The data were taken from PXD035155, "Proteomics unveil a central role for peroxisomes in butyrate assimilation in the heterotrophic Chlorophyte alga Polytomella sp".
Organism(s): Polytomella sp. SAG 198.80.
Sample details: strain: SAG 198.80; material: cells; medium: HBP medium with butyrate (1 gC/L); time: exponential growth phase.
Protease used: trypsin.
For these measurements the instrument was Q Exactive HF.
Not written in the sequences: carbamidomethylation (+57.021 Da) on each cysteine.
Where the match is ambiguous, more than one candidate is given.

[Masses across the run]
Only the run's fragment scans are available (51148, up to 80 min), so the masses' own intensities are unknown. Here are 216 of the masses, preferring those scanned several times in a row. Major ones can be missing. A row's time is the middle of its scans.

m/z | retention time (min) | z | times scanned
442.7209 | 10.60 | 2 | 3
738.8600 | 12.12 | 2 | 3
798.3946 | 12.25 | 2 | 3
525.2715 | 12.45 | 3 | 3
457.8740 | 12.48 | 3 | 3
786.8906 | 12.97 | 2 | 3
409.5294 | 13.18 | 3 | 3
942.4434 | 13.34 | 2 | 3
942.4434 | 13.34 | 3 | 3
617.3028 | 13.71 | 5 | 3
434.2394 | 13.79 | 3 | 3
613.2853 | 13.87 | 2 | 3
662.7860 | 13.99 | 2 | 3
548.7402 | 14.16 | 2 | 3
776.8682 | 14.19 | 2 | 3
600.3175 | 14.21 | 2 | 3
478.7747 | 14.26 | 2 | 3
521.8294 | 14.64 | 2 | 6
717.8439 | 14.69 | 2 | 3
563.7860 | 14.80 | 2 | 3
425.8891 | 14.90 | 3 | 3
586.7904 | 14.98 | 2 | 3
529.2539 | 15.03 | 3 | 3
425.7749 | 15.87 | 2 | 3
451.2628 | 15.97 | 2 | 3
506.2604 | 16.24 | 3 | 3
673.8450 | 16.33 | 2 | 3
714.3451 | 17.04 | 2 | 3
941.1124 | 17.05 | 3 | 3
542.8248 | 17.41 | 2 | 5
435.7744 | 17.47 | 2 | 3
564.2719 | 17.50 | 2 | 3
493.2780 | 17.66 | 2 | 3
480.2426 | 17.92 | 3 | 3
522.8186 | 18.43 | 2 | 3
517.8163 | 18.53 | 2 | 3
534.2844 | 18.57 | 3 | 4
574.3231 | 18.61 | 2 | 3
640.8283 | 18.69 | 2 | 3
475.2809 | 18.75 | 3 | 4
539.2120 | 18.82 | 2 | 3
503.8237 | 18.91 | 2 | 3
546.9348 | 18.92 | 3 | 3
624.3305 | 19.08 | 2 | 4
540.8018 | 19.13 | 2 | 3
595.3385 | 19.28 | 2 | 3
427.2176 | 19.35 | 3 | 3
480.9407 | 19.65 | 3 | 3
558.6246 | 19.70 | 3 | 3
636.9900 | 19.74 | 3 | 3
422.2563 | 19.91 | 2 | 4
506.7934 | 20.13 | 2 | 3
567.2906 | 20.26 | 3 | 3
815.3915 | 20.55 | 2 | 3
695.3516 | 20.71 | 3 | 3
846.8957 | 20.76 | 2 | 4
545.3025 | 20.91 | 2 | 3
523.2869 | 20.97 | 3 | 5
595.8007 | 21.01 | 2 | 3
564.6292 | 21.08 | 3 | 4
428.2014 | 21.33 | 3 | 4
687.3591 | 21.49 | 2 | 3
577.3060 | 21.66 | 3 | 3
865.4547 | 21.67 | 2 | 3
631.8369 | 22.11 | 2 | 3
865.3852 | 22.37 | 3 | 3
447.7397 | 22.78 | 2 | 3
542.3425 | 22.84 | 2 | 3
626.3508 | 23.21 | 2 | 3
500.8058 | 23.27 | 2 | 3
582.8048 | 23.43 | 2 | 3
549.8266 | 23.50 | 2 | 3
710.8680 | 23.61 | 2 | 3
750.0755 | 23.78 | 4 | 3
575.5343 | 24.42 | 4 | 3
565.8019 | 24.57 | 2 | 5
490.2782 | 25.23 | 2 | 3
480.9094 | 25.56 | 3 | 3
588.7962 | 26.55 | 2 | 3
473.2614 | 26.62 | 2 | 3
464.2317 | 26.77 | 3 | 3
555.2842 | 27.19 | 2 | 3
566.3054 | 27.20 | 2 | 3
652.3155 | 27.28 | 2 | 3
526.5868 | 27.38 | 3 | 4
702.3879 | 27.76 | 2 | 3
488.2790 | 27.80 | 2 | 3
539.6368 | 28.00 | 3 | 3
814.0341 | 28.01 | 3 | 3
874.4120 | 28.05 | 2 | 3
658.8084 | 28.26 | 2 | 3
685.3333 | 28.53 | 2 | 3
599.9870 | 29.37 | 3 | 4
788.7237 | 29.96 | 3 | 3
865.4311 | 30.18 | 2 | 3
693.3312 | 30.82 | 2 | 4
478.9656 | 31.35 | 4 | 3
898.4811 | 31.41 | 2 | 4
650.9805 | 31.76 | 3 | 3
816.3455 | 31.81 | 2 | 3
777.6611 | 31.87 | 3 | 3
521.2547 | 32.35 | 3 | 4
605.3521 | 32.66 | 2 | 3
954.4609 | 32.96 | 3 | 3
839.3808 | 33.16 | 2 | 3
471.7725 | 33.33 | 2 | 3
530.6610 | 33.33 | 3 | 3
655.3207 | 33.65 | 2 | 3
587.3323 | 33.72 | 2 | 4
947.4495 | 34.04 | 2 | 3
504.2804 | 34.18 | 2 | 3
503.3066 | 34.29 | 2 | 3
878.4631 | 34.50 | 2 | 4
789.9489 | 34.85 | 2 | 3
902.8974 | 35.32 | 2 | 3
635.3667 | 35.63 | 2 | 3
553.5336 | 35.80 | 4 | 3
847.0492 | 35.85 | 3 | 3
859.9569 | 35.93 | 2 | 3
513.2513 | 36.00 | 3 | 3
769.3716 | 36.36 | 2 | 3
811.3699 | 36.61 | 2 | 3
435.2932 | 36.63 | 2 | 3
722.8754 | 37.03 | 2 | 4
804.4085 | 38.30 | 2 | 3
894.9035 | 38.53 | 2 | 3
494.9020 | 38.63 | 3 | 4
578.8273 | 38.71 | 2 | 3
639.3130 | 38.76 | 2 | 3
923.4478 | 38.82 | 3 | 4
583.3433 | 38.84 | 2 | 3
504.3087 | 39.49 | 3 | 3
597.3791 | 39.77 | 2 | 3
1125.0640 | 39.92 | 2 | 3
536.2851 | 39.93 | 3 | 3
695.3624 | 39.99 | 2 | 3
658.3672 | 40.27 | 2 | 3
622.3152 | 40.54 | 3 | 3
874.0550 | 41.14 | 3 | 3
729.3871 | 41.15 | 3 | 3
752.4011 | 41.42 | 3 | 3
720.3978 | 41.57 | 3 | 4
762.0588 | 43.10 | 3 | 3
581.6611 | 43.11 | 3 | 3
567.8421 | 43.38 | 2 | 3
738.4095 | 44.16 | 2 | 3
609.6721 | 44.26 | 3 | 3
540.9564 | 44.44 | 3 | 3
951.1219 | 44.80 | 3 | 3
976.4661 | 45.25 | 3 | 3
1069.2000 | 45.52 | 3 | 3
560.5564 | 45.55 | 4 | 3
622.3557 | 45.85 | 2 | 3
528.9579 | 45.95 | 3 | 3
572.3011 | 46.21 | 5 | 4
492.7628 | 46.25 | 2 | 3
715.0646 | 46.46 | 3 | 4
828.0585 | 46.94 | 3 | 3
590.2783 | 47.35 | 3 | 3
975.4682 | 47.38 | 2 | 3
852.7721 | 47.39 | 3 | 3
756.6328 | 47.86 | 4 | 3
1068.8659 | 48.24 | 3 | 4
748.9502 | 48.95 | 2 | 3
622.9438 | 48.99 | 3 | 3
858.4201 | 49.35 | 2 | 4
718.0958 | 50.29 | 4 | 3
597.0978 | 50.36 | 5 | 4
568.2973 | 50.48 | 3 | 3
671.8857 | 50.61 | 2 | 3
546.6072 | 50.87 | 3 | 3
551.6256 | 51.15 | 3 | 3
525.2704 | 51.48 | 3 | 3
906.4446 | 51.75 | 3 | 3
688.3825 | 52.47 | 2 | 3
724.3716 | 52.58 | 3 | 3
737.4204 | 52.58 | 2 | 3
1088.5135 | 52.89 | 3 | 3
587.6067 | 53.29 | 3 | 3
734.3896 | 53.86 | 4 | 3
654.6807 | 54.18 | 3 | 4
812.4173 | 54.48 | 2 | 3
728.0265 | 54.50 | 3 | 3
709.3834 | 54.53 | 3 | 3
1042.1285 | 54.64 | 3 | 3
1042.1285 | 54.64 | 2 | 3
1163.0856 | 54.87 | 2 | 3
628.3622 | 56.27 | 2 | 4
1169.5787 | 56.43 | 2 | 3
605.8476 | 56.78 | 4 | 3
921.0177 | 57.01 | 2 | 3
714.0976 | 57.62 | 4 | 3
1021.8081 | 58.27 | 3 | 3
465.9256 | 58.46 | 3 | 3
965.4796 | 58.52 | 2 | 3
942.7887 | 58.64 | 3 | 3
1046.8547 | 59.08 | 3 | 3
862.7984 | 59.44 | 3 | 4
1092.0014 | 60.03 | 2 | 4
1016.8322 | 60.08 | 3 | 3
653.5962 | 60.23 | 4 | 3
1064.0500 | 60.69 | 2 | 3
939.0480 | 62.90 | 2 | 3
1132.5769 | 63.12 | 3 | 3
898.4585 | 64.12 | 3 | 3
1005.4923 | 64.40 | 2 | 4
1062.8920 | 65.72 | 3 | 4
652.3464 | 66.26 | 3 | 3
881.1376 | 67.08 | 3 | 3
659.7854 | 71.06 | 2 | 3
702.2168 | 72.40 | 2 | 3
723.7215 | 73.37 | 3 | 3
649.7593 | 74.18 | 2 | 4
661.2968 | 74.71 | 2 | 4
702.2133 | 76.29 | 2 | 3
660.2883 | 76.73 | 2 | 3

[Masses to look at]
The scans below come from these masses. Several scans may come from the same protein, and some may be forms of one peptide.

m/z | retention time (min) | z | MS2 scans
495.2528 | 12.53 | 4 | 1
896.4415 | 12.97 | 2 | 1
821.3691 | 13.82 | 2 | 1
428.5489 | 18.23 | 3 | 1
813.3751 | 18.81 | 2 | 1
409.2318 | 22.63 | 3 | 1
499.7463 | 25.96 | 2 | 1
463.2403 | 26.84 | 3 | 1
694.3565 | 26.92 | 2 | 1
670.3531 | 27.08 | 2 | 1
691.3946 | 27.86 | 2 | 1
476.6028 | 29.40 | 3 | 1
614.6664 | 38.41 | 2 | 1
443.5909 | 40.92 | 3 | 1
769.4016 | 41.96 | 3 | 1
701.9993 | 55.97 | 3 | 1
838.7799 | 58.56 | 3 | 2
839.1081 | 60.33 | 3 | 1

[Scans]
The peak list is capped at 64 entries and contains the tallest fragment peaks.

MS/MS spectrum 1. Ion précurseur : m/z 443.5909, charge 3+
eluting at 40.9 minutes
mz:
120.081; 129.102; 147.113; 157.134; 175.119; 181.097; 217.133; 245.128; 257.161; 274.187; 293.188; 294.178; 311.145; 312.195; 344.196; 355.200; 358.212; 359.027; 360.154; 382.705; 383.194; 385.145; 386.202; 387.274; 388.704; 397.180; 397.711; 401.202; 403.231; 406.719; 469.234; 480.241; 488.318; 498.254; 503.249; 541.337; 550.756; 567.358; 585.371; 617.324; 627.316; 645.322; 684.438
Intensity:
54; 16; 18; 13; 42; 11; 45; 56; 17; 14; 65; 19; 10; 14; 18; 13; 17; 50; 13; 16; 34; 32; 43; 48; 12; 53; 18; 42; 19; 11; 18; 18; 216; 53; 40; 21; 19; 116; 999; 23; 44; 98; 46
Top candidate: unidentified

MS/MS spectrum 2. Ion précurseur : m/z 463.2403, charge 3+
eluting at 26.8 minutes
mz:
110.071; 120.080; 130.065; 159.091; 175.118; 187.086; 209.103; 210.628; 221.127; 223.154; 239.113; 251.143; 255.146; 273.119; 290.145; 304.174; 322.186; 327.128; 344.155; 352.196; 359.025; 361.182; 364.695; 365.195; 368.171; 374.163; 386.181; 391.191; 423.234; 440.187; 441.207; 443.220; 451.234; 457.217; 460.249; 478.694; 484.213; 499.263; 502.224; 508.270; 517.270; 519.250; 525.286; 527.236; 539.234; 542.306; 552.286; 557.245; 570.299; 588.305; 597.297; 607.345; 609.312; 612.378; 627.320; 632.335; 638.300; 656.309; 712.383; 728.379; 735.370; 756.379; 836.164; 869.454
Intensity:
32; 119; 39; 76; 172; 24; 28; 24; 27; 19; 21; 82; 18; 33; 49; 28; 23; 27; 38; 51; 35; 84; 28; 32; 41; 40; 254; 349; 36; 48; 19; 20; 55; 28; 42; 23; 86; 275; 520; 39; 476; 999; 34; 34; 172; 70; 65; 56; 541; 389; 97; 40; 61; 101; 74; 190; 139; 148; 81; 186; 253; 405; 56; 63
Top candidate: FTHLAWIQTDR
ID confidence: 99%
From: thioredoxin-dependent peroxiredoxin (PPAR00522_LOCUS1529, A0A7S0UQA0, Polytomella parva)
Labelled peaks: 175.118 [y1+], 290.145 [y2+], 391.191 [y3+], 519.250 [y4+], 632.335 [y5+], 386.181 [b3+], 499.263 [b4+], 570.299 [b5+], 756.379 [b6+], 869.454 [b7+], 273.119 [y2-NH3+], 374.163 [y3-NH3+], 502.224 [y4-NH3+], 368.171 [b3-H2O+], 552.286 [b5-H2O+], 221.127 [a2+], 542.306 [a5+], 728.379 [a6+], 239.113 [internal TH], 322.186 [internal HLA], 352.196 [internal THL], 423.234 [internal THLA], 110.071 [imm(H)], 120.080 [imm(F)], 159.091 [imm(W)]

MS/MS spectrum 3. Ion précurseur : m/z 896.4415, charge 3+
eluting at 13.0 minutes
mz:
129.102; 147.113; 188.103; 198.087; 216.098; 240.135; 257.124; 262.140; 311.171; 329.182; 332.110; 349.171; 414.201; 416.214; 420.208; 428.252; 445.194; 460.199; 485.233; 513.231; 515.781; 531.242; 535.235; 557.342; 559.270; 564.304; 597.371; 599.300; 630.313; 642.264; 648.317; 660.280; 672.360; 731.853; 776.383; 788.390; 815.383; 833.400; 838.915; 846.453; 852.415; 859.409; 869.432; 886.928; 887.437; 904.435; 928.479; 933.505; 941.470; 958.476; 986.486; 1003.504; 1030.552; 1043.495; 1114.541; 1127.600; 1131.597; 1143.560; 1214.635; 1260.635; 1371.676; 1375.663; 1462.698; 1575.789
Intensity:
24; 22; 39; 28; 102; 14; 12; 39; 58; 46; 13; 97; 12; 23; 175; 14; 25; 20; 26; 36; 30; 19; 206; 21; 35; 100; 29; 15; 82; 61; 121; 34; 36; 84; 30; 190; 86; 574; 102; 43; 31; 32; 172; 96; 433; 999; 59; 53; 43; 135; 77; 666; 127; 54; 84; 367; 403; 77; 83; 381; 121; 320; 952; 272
Top candidate: none found

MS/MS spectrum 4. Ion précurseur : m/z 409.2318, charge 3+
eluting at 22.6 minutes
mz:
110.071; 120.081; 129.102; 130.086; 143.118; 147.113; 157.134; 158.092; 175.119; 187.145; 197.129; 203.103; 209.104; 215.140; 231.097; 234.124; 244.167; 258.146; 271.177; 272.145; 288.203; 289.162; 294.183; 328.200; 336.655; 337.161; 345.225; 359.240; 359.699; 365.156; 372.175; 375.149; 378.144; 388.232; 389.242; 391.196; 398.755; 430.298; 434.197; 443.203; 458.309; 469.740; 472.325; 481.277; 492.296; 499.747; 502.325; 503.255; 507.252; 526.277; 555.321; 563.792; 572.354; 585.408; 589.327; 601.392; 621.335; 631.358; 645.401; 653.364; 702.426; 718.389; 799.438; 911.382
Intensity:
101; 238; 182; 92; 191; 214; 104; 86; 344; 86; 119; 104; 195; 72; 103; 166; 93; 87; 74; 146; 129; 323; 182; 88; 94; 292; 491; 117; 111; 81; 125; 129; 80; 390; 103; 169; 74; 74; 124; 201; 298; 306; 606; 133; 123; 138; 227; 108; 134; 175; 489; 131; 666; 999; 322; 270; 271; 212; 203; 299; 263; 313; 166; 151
Top candidate: AHQAFVNLGLR
ID confidence: 99%
From: CBS domain-containing protein (PPAR00522_LOCUS2485, A0A7S0ULL4, Polytomella parva)
Labelled peaks: 175.119 [y1+], 288.203 [y2+], 345.225 [y3+], 458.309 [y4+], 572.354 [y5+], 209.104 [b2+], 337.161 [b3+], 469.740 [b9++], 158.092 [y1-NH3+], 271.177 [y2-NH3+], 328.200 [y3-NH3+], 555.321 [y5-NH3+], 110.071 [imm(H)], 120.081 [imm(F)]

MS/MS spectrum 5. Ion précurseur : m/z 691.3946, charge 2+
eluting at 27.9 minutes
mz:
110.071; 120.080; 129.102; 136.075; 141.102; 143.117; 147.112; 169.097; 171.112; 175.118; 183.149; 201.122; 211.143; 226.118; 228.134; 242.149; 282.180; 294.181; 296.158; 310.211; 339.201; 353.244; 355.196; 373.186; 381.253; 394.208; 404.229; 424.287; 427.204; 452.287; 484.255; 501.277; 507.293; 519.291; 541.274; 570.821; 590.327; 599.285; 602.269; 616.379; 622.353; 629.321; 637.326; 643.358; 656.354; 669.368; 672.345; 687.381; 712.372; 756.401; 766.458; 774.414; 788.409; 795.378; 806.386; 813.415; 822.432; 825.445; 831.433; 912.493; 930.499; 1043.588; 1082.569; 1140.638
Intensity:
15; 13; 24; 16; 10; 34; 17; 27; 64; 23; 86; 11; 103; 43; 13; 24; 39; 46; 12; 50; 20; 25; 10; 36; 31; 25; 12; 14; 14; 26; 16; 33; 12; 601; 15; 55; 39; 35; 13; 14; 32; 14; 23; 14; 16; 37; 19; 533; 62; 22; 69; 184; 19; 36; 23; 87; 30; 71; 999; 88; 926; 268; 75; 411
Top candidate: AVAPLVGSPAPQFK
ID confidence: 99%
From: thioredoxin-dependent peroxiredoxin (PPAR00522_LOCUS1529, A0A7S0UQA0, Polytomella parva)
Labelled peaks: 147.112 [y1+], 294.181 [y2+], 519.291 [y4+], 590.327 [y5+], 687.381 [y6+], 774.414 [y7+], 831.433 [y8+], 930.499 [y9+], 1043.588 [y10+], 1140.638 [y11+], 570.821 [y11++], 171.112 [b2+], 242.149 [b3+], 339.201 [b4+], 452.287 [b5+], 129.102 [y1-H2O+], 404.229 [y3-H2O+], 501.277 [y4-H2O+], 756.401 [y7-H2O+], 813.415 [y8-H2O+], 912.493 [y9-H2O+], 143.117 [a2+], 424.287 [a5+], 141.102 [internal AP-CO], 169.097 [internal AP], 183.149 [internal PL-CO], 211.143 [internal PL], 226.118 [internal PQ], 282.180 [internal APL], 310.211 [internal PLV], 373.186 [internal PQF], 394.208 [internal PAPQ], 541.274 [internal PAPQF], 120.080 [imm(F)]

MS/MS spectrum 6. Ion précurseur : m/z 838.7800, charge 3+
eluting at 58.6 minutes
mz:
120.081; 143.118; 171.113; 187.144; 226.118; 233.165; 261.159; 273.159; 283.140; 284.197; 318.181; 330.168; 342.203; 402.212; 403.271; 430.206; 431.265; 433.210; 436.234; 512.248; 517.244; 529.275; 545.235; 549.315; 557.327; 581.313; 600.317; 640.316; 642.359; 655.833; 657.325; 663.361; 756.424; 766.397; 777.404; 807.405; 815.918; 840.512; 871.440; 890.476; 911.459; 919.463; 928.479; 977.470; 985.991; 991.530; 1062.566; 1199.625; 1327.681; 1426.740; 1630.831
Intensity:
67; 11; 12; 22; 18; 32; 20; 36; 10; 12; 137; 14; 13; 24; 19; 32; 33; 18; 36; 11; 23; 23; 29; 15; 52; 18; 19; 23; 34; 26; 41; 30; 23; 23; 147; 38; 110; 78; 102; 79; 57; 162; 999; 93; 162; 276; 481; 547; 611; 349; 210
Top candidate: GLFIIDPQGFVQHATINNLGFGR
ID confidence: 99%
From: thioredoxin-dependent peroxiredoxin (PPAR00522_LOCUS1529, A0A7S0UQA0, Polytomella parva)
Labelled peaks: 436.234 [y4+], 549.315 [y5+], 663.361 [y6+], 777.404 [y7+], 890.476 [y8+], 991.530 [y9+], 1062.566 [y10+], 1199.625 [y11+], 600.317 [y11++], 1327.681 [y12+], 1426.740 [y13+], 1630.831 [y15+], 815.918 [y15++], 928.479 [y17++], 985.991 [y18++], 171.113 [b2+], 318.181 [b3+], 431.265 [b4+], 756.424 [b7+], 655.833 [y12-NH3++], 807.405 [y15-NH3++], 871.440 [y16-NH3++], 919.463 [y17-H2O++], 977.470 [y18-NH3++], 143.118 [a2+], 403.271 [a4+], 226.118 [internal PQ], 233.165 [internal LF-CO], 261.159 [internal LF], 283.140 [internal PQG], 342.203 [internal IID], 430.206 [internal PQGF], 529.275 [internal PQGFV], 120.081 [imm(F)]

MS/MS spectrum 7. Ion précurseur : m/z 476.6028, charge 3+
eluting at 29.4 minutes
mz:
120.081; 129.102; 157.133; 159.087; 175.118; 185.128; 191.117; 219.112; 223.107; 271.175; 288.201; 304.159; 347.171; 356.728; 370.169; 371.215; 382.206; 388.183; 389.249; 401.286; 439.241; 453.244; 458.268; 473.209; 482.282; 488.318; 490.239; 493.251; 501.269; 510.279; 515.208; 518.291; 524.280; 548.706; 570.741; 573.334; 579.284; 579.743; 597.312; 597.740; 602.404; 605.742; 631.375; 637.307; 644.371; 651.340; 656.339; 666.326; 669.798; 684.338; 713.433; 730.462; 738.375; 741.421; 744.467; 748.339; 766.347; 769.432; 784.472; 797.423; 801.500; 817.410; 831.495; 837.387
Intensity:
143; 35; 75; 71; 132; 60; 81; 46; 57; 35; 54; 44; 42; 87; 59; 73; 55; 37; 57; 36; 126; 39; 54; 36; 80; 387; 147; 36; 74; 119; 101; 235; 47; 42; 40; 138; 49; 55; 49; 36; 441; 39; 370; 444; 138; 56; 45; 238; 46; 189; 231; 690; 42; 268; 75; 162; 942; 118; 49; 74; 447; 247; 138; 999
Top candidate: RAPNASSILETLR
ID confidence: 99%
From: quinolinate synthase (PPAR00522_LOCUS19272, A0A7S0VII0, Polytomella parva)
Labelled peaks: 175.118 [y1+], 288.201 [y2+], 389.249 [y3+], 518.291 [y4+], 631.375 [y5+], 744.467 [y6+], 831.495 [y7+], 439.241 [b4+], 510.279 [b5+], 597.312 [b6+], 684.338 [b7+], 797.423 [b8+], 271.175 [y2-NH3+], 501.269 [y4-NH3+], 493.251 [b5-NH3+], 666.326 [b7-H2O+], 482.282 [a5+], 769.432 [a8+], 370.169 [internal PNAS]
Likely interfering peptide: LAEFWER, 2+, precursor 475.74. Ions: 185.128 [b2+], 304.159 [y2+], 490.239 [y3+], 637.307 [y4+], 766.347 [y5+], 837.387 [y6+]

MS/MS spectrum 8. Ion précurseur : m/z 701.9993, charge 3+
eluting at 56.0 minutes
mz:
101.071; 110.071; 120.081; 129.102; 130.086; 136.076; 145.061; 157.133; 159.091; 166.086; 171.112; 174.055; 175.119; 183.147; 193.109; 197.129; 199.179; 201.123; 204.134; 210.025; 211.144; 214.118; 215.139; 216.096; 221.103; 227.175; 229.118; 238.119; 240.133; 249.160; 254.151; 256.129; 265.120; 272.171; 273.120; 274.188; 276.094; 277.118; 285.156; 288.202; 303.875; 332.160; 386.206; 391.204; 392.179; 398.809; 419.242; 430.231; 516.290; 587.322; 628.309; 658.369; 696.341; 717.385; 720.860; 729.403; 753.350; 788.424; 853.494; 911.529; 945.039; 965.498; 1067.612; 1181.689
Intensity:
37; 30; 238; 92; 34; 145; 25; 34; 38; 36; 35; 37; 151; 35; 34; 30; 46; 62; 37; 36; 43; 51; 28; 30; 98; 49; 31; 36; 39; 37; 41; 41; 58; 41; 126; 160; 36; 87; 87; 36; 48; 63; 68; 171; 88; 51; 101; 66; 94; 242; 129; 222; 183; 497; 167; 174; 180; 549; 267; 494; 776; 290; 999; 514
Top candidate: unassigned

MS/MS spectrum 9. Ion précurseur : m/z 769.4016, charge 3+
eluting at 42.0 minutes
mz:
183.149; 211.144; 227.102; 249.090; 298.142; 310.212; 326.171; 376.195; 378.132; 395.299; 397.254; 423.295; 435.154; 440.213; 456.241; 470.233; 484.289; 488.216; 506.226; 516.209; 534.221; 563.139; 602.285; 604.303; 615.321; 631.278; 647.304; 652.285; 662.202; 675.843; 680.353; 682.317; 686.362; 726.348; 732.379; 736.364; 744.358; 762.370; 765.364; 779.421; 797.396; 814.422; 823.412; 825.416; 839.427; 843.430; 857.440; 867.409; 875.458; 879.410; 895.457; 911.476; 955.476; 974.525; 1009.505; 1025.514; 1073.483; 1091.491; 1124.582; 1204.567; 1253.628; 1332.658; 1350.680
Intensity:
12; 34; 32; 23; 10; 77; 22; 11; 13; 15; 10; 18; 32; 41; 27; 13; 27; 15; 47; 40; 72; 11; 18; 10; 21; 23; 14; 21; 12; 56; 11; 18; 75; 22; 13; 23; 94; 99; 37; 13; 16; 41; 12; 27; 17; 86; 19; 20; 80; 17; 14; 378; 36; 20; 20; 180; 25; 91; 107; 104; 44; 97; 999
Top candidate: M(ox)TEGVPLVIPEVNPQAMSHIK
ID confidence: 99%
From: aspartate-semialdehyde dehydrogenase (PPAR00522_LOCUS15410, A0A7S0V6D5, Polytomella parva)
Labelled peaks: 397.254 [y3+], 484.289 [y4+], 615.321 [y5+], 686.362 [y6+], 814.422 [y7+], 911.476 [y8+], 456.241 [y8++], 1025.514 [y9+], 1124.582 [y10+], 1253.628 [y11+], 1350.680 [y12+], 675.843 [y12++], 732.379 [y13++], 249.090 [b2+], 378.132 [b3+], 435.154 [b4+], 534.221 [b5+], 631.278 [b6+], 744.358 [b7+], 843.430 [b8+], 797.396 [y7-NH3+], 1332.658 [y12-H2O+], 516.209 [b5-H2O+], 726.348 [b7-H2O+], 825.416 [b8-H2O+], 506.226 [a5+], 183.149 [internal PL-CO], 211.144 [internal PL], 227.102 [internal PE], 310.212 [internal VPL], 326.171 [internal PEV], 423.295 [internal PLVI], 440.213 [internal PEVN], 652.285 [internal PQAMSH]

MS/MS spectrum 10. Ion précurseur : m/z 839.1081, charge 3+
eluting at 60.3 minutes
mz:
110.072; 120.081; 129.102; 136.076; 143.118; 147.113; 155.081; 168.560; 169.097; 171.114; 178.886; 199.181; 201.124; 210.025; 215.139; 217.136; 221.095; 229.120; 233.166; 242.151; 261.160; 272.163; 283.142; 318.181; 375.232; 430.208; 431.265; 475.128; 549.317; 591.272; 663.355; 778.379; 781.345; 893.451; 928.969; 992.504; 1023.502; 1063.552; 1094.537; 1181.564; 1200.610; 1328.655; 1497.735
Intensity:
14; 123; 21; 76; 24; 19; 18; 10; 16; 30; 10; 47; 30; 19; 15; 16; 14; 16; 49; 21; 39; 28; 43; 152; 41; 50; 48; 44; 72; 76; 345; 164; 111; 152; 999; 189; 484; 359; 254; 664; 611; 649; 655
Compared with scan 6, this peptide measures about 0.98 Da heavier. Recurring here: that scan's b2+, b3+, b4+, y5+ and y6+. Moved by the same mass: scan 6's y7+ to 778.379, y9+ to 992.504, y10+ to 1063.552, y11+ to 1200.610, y12+ to 1328.655.
Top candidate: GLFIIDPQGFVQHATIN(deam)NLGFGR
ID confidence: 95%
From: thioredoxin-dependent peroxiredoxin (PPAR00522_LOCUS1529, A0A7S0UQA0, Polytomella parva)
Labelled peaks: 549.317 [y5+], 663.355 [y6+], 778.379 [y7+], 992.504 [y9+], 1063.552 [y10+], 1200.610 [y11+], 1328.655 [y12+], 928.969 [y17++], 171.114 [b2+], 318.181 [b3+], 431.265 [b4+], 143.118 [a2+], 201.124 [internal ID-CO], 215.139 [internal TI], 229.120 [internal ID], 233.166 [internal LF-CO], 261.160 [internal LF], 283.142 [internal PQG], 430.208 [internal PQGF], 110.072 [imm(H)], 120.081 [imm(F)]

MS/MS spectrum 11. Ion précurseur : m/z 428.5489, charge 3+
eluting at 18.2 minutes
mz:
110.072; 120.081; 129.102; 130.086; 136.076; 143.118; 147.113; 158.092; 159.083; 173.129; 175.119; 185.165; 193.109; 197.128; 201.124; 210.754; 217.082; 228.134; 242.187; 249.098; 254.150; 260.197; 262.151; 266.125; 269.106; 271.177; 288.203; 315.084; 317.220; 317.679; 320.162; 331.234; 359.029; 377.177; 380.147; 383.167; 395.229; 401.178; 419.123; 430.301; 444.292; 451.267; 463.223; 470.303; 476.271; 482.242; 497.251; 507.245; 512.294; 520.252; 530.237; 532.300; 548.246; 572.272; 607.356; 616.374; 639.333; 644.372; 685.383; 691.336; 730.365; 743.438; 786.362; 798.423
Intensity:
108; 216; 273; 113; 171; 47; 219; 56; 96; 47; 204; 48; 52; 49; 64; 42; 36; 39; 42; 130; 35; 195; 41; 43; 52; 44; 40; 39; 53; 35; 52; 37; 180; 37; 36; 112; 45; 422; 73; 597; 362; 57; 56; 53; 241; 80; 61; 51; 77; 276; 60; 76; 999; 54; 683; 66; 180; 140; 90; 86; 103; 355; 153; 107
Top candidate: ERDFPYSEIK
ID confidence: 95%
From: aspartate-semialdehyde dehydrogenase (PPAR00522_LOCUS15410, A0A7S0V6D5, Polytomella parva)
Labelled peaks: 147.113 [y1+], 260.197 [y2+], 476.271 [y4+], 639.333 [y5+], 401.178 [b3+], 548.246 [b4+], 129.102 [y1-H2O+], 130.086 [y1-NH3+], 242.187 [y2-H2O+], 383.167 [b3-H2O+], 530.237 [b4-H2O+], 520.252 [a4+], 380.147 [internal YSE], 120.081 [imm(F)], 136.076 [imm(Y)]

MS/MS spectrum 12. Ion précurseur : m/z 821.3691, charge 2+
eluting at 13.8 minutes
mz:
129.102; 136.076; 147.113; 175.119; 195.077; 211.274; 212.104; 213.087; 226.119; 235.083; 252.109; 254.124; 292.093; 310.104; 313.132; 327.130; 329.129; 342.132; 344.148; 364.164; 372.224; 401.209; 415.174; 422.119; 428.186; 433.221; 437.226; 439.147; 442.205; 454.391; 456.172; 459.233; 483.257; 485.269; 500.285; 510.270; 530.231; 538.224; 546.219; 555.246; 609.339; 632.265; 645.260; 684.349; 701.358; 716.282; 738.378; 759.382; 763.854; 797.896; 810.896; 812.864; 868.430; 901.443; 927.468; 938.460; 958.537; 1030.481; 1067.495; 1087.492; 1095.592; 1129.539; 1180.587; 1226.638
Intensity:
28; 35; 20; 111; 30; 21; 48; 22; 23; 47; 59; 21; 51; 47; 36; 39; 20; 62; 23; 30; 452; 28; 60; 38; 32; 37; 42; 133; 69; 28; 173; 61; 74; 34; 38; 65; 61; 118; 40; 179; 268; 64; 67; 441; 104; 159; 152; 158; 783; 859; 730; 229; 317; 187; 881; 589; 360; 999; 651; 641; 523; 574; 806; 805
Top candidate: NPDEVCPAGW(ox)QPGAK
ID confidence: 75%
Other possibilities: something else (25%)
From: thioredoxin-dependent peroxiredoxin (PPAR00522_LOCUS1529, A0A7S0UQA0, Polytomella parva), if the peptide is right
Labelled peaks: 147.113 [y1+], 372.224 [y4+], 500.285 [y5+], 759.382 [y7+], 927.468 [y9+], 1087.492 [y10+], 212.104 [b2+], 327.130 [b3+], 456.172 [b4+], 555.246 [b5+], 129.102 [y1-H2O+], 483.257 [y5-NH3+], 195.077 [b2-NH3+], 310.104 [b3-NH3+], 439.147 [b4-NH3+], 812.864 [p-NH3++], 226.119 [internal PAG], 329.129 [internal CPA], 342.132 [internal PDE], 344.148 [internal DEV]

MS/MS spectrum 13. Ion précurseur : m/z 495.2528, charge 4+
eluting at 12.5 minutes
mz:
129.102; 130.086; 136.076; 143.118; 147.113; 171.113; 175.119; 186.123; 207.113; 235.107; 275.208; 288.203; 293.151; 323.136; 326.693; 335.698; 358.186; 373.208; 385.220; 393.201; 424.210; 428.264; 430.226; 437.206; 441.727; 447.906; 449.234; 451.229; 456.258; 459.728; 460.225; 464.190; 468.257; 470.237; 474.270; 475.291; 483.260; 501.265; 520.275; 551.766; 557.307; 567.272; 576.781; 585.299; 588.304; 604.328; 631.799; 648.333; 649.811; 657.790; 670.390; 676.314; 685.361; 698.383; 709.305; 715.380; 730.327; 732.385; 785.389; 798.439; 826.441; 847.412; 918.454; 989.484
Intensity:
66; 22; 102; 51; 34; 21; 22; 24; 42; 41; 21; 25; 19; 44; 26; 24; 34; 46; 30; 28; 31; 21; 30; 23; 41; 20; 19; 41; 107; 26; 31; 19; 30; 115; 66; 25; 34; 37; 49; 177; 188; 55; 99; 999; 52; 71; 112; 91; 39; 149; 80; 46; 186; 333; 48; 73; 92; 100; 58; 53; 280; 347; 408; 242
Top candidate: LRDAELQYAADQEEAKK
ID confidence: 99%
From: quinolinate synthase (PPAR00522_LOCUS19272, A0A7S0VII0, Polytomella parva)
Labelled peaks: 147.113 [y1+], 275.208 [y2+], 475.291 [y4+], 604.328 [y5+], 732.385 [y6+], 847.412 [y7+], 424.210 [y7++], 918.454 [y8+], 459.728 [y8++], 989.484 [y9+], 576.781 [y10++], 385.220 [b3+], 456.258 [b4+], 585.299 [b5+], 293.151 [b5++], 698.383 [b6+], 826.441 [b7+], 129.102 [y1-H2O+], 130.086 [y1-NH3+], 358.186 [y6-NH3++], 631.799 [y11-H2O++], 428.264 [a4+], 557.307 [a5+], 670.390 [a6+], 207.113 [internal YA-CO], 235.107 [internal YA], 136.076 [imm(Y)], 460.225 [y8++ isotope]

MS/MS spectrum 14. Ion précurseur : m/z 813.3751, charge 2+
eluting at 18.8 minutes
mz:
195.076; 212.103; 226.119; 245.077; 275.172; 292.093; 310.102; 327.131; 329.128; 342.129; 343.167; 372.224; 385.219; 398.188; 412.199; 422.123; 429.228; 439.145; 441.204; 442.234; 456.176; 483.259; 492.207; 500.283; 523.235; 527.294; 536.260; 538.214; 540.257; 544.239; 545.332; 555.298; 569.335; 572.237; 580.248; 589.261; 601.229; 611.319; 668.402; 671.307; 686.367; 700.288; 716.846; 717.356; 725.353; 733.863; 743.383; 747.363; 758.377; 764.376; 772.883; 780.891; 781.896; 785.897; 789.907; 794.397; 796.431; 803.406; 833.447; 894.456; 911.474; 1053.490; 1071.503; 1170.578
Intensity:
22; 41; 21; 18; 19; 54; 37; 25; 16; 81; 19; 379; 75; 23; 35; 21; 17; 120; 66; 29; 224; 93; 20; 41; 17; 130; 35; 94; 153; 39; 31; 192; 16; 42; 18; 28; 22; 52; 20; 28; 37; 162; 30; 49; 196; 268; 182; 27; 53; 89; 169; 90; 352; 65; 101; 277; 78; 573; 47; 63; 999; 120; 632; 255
Top candidate: NPDEVCPAGWQPGAK
ID confidence: 99%
From: thioredoxin-dependent peroxiredoxin (PPAR00522_LOCUS1529, A0A7S0UQA0, Polytomella parva)
Labelled peaks: 275.172 [y3+], 372.224 [y4+], 500.283 [y5+], 686.367 [y6+], 743.383 [y7+], 911.474 [y9+], 1071.503 [y10+], 536.260 [y10++], 1170.578 [y11+], 212.103 [b2+], 327.131 [b3+], 456.176 [b4+], 483.259 [y5-NH3+], 894.456 [y9-NH3+], 195.076 [b2-NH3+], 310.102 [b3-NH3+], 439.145 [b4-NH3+], 538.214 [b5-NH3+], 226.119 [internal QP], 245.077 [internal DE], 329.128 [internal CPA], 342.129 [internal PDE], 412.199 [internal WQP], 540.257 [internal PAGWQ], 601.229 [internal PDEVC]

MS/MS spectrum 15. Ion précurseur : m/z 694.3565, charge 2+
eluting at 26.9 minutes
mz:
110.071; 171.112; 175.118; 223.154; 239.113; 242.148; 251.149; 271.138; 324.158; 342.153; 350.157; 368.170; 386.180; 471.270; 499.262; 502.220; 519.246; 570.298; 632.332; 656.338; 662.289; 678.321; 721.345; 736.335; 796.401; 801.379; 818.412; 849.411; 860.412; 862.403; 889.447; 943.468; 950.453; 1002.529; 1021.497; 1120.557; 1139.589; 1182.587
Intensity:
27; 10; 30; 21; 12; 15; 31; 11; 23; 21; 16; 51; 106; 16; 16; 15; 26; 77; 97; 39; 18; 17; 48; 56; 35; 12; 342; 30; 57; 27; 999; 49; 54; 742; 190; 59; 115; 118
Same neutral mass as scan 2, at another charge and at about the same time. Shared peaks include that scan's b3+, b4+, b5+, y1+, y4+ and y5+.
Top candidate: FTHLAWIQTDR
ID confidence: 99%
From: thioredoxin-dependent peroxiredoxin (PPAR00522_LOCUS1529, A0A7S0UQA0, Polytomella parva)
Labelled peaks: 175.118 [y1+], 519.246 [y4+], 632.332 [y5+], 818.412 [y6+], 889.447 [y7+], 1002.529 [y8+], 1139.589 [y9+], 386.180 [b3+], 499.262 [b4+], 570.298 [b5+], 502.220 [y4-NH3+], 801.379 [y6-NH3+], 368.170 [b3-H2O+], 471.270 [a4+], 223.154 [internal HL-CO], 239.113 [internal TH], 242.148 [internal IQ], 251.149 [internal HL], 110.071 [imm(H)]

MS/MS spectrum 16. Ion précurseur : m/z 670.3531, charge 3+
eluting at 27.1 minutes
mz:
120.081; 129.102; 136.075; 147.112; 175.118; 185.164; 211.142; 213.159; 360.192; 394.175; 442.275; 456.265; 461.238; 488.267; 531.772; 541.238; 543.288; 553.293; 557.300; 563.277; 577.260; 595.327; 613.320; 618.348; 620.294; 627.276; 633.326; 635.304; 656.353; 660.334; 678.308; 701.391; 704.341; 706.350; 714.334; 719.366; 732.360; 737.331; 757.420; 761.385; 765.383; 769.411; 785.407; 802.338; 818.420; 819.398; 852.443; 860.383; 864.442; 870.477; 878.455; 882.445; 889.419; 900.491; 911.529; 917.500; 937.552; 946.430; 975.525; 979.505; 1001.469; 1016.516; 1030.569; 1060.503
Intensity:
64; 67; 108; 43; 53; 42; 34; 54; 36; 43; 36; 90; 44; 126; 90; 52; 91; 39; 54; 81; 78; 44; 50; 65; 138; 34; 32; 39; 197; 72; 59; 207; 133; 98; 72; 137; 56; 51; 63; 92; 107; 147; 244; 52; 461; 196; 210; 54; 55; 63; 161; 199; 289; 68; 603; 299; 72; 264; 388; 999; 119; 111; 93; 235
Top candidate: KEGGLGNLTYPLM(ox)SDLKR as its M+1 isotope
ID confidence: 75%
Other possibilities: something else (25%)
From: thioredoxin-dependent peroxiredoxin (PPAR00522_LOCUS1529, A0A7S0UQA0, Polytomella parva), if the peptide is right
Labelled peaks: 175.118 [y1+], 618.348 [y5+], 765.383 [y6+], 975.525 [y8+], 488.267 [y8++], 769.411 [b8+], 870.477 [b9+], 701.391 [y6-CH4SO+], 911.529 [y8-CH4SO+], 456.265 [y8-CH4SO++], 852.443 [b9-H2O+], 1016.516 [b10-NH3+], 136.075 [imm(Y)]

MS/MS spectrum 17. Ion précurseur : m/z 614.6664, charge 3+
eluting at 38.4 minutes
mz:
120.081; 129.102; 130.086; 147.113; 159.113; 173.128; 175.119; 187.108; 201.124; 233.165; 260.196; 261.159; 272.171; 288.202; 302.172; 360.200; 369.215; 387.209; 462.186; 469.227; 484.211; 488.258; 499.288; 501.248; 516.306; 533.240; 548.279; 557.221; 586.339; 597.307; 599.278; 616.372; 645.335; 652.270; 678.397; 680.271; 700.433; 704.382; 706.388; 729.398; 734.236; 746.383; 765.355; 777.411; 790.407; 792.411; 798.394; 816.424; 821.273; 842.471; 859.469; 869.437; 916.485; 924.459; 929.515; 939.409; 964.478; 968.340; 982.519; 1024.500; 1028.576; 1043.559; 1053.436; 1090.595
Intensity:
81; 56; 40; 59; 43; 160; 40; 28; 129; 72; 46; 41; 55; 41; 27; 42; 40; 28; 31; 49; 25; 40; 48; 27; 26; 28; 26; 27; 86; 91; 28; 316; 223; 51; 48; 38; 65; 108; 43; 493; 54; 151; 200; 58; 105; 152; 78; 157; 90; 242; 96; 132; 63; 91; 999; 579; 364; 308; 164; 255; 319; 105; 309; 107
Top candidate: KIDSPAGEALLTPFEPR as its M+1 isotope
ID confidence: 90%
From: quinolinate synthase (PPAR00522_LOCUS19272, A0A7S0VII0, Polytomella parva)
Labelled peaks: 175.119 [y1+], 272.171 [y2+], 548.279 [y4+], 645.335 [y5+], 746.383 [y6+], 859.469 [y7+], 798.394 [b8+], 869.437 [b9+], 982.519 [b10+], 120.081 [imm(F)]

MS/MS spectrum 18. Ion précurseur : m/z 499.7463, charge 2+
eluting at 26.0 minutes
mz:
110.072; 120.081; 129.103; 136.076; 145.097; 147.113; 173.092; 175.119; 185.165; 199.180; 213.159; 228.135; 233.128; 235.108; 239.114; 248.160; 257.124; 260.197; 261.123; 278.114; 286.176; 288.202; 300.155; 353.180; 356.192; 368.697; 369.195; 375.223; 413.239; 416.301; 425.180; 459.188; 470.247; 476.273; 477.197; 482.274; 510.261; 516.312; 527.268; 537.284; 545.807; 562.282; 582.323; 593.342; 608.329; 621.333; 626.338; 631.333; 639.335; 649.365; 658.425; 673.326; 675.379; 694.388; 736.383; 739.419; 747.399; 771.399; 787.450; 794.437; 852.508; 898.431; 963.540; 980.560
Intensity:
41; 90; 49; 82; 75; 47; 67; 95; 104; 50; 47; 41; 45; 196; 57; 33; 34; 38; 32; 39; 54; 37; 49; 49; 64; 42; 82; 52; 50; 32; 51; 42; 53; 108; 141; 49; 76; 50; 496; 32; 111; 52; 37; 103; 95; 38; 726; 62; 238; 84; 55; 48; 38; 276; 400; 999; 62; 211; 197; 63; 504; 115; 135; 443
Relative to scan 11, this peptide measures about 285.15 Da lighter. Shared peaks include scan 11's y1+, y2+, y4+ and y5+.
Top candidate: DFPYSEIK
ID confidence: 99%
From: aspartate-semialdehyde dehydrogenase (PPAR00522_LOCUS15410, A0A7S0V6D5, Polytomella parva)
Labelled peaks: 147.113 [y1+], 260.197 [y2+], 476.273 [y4+], 639.335 [y5+], 736.383 [y6+], 368.697 [y6++], 129.103 [y1-H2O+], 235.108 [a2+], 120.081 [imm(F)], 136.076 [imm(Y)]
Likely interfering peptide: TAIVQQIIVGTHGR, 3+, precursor 498.29. Ions: 173.092 [b2+], 175.119 [y1+], 286.176 [b3+], 470.247 [y4+], 527.268 [y5+], 626.338 [y6+], 739.419 [y7+], 852.508 [y8+], 980.560 [y9+]

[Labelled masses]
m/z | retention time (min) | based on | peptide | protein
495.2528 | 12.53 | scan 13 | LRDAELQYAADQEEAKK | quinolinate synthase (A0A7S0VII0)
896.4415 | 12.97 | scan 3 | unlabelled | -
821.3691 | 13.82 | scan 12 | NPDEVCPAGW(ox)QPGAK (uncertain) | thioredoxin-dependent peroxiredoxin (A0A7S0UQA0), if the peptide is right
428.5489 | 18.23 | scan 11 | ERDFPYSEIK | aspartate-semialdehyde dehydrogenase (A0A7S0V6D5)
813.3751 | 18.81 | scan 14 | NPDEVCPAGWQPGAK | thioredoxin-dependent peroxiredoxin (A0A7S0UQA0)
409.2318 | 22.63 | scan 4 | AHQAFVNLGLR | CBS domain-containing protein (A0A7S0ULL4)
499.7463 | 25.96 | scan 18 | DFPYSEIK | aspartate-semialdehyde dehydrogenase (A0A7S0V6D5)
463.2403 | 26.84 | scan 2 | FTHLAWIQTDR | thioredoxin-dependent peroxiredoxin (A0A7S0UQA0)
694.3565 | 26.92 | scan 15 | FTHLAWIQTDR | thioredoxin-dependent peroxiredoxin (A0A7S0UQA0)
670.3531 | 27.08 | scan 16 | KEGGLGNLTYPLM(ox)SDLKR as its M+1 isotope (uncertain) | thioredoxin-dependent peroxiredoxin (A0A7S0UQA0), if the peptide is right
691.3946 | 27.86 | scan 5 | AVAPLVGSPAPQFK | thioredoxin-dependent peroxiredoxin (A0A7S0UQA0)
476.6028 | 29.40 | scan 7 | RAPNASSILETLR | quinolinate synthase (A0A7S0VII0)
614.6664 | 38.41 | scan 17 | KIDSPAGEALLTPFEPR as its M+1 isotope | quinolinate synthase (A0A7S0VII0)
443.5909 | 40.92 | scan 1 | unlabelled | -
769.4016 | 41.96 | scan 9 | M(ox)TEGVPLVIPEVNPQAMSHIK | aspartate-semialdehyde dehydrogenase (A0A7S0V6D5)
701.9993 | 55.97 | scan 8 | unlabelled | -
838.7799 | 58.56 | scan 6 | GLFIIDPQGFVQHATINNLGFGR | thioredoxin-dependent peroxiredoxin (A0A7S0UQA0)
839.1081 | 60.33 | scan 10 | GLFIIDPQGFVQHATIN(deam)NLGFGR | thioredoxin-dependent peroxiredoxin (A0A7S0UQA0)

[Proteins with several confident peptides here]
- Scans 2, 5, 6, 10, 14 and 15: 4 peptides of thioredoxin-dependent peroxiredoxin (PPAR00522_LOCUS1529, A0A7S0UQA0, Polytomella parva). These scans cover residues 49-62, 127-137, 173-195 and 213-227 of its 243 residues. Scans 12 and 16 may belong here too.
- Scans 7, 13 and 17: 3 peptides of quinolinate synthase (PPAR00522_LOCUS19272, A0A7S0VII0, Polytomella parva). These scans cover residues 197-209, 573-589 and 743-759 of its 808 residues.
- Scans 9, 11 and 18: 3 peptides of aspartate-semialdehyde dehydrogenase (PPAR00522_LOCUS15410, A0A7S0V6D5, Polytomella parva). These scans cover residues 54-63 and 130-150 of its 370 residues.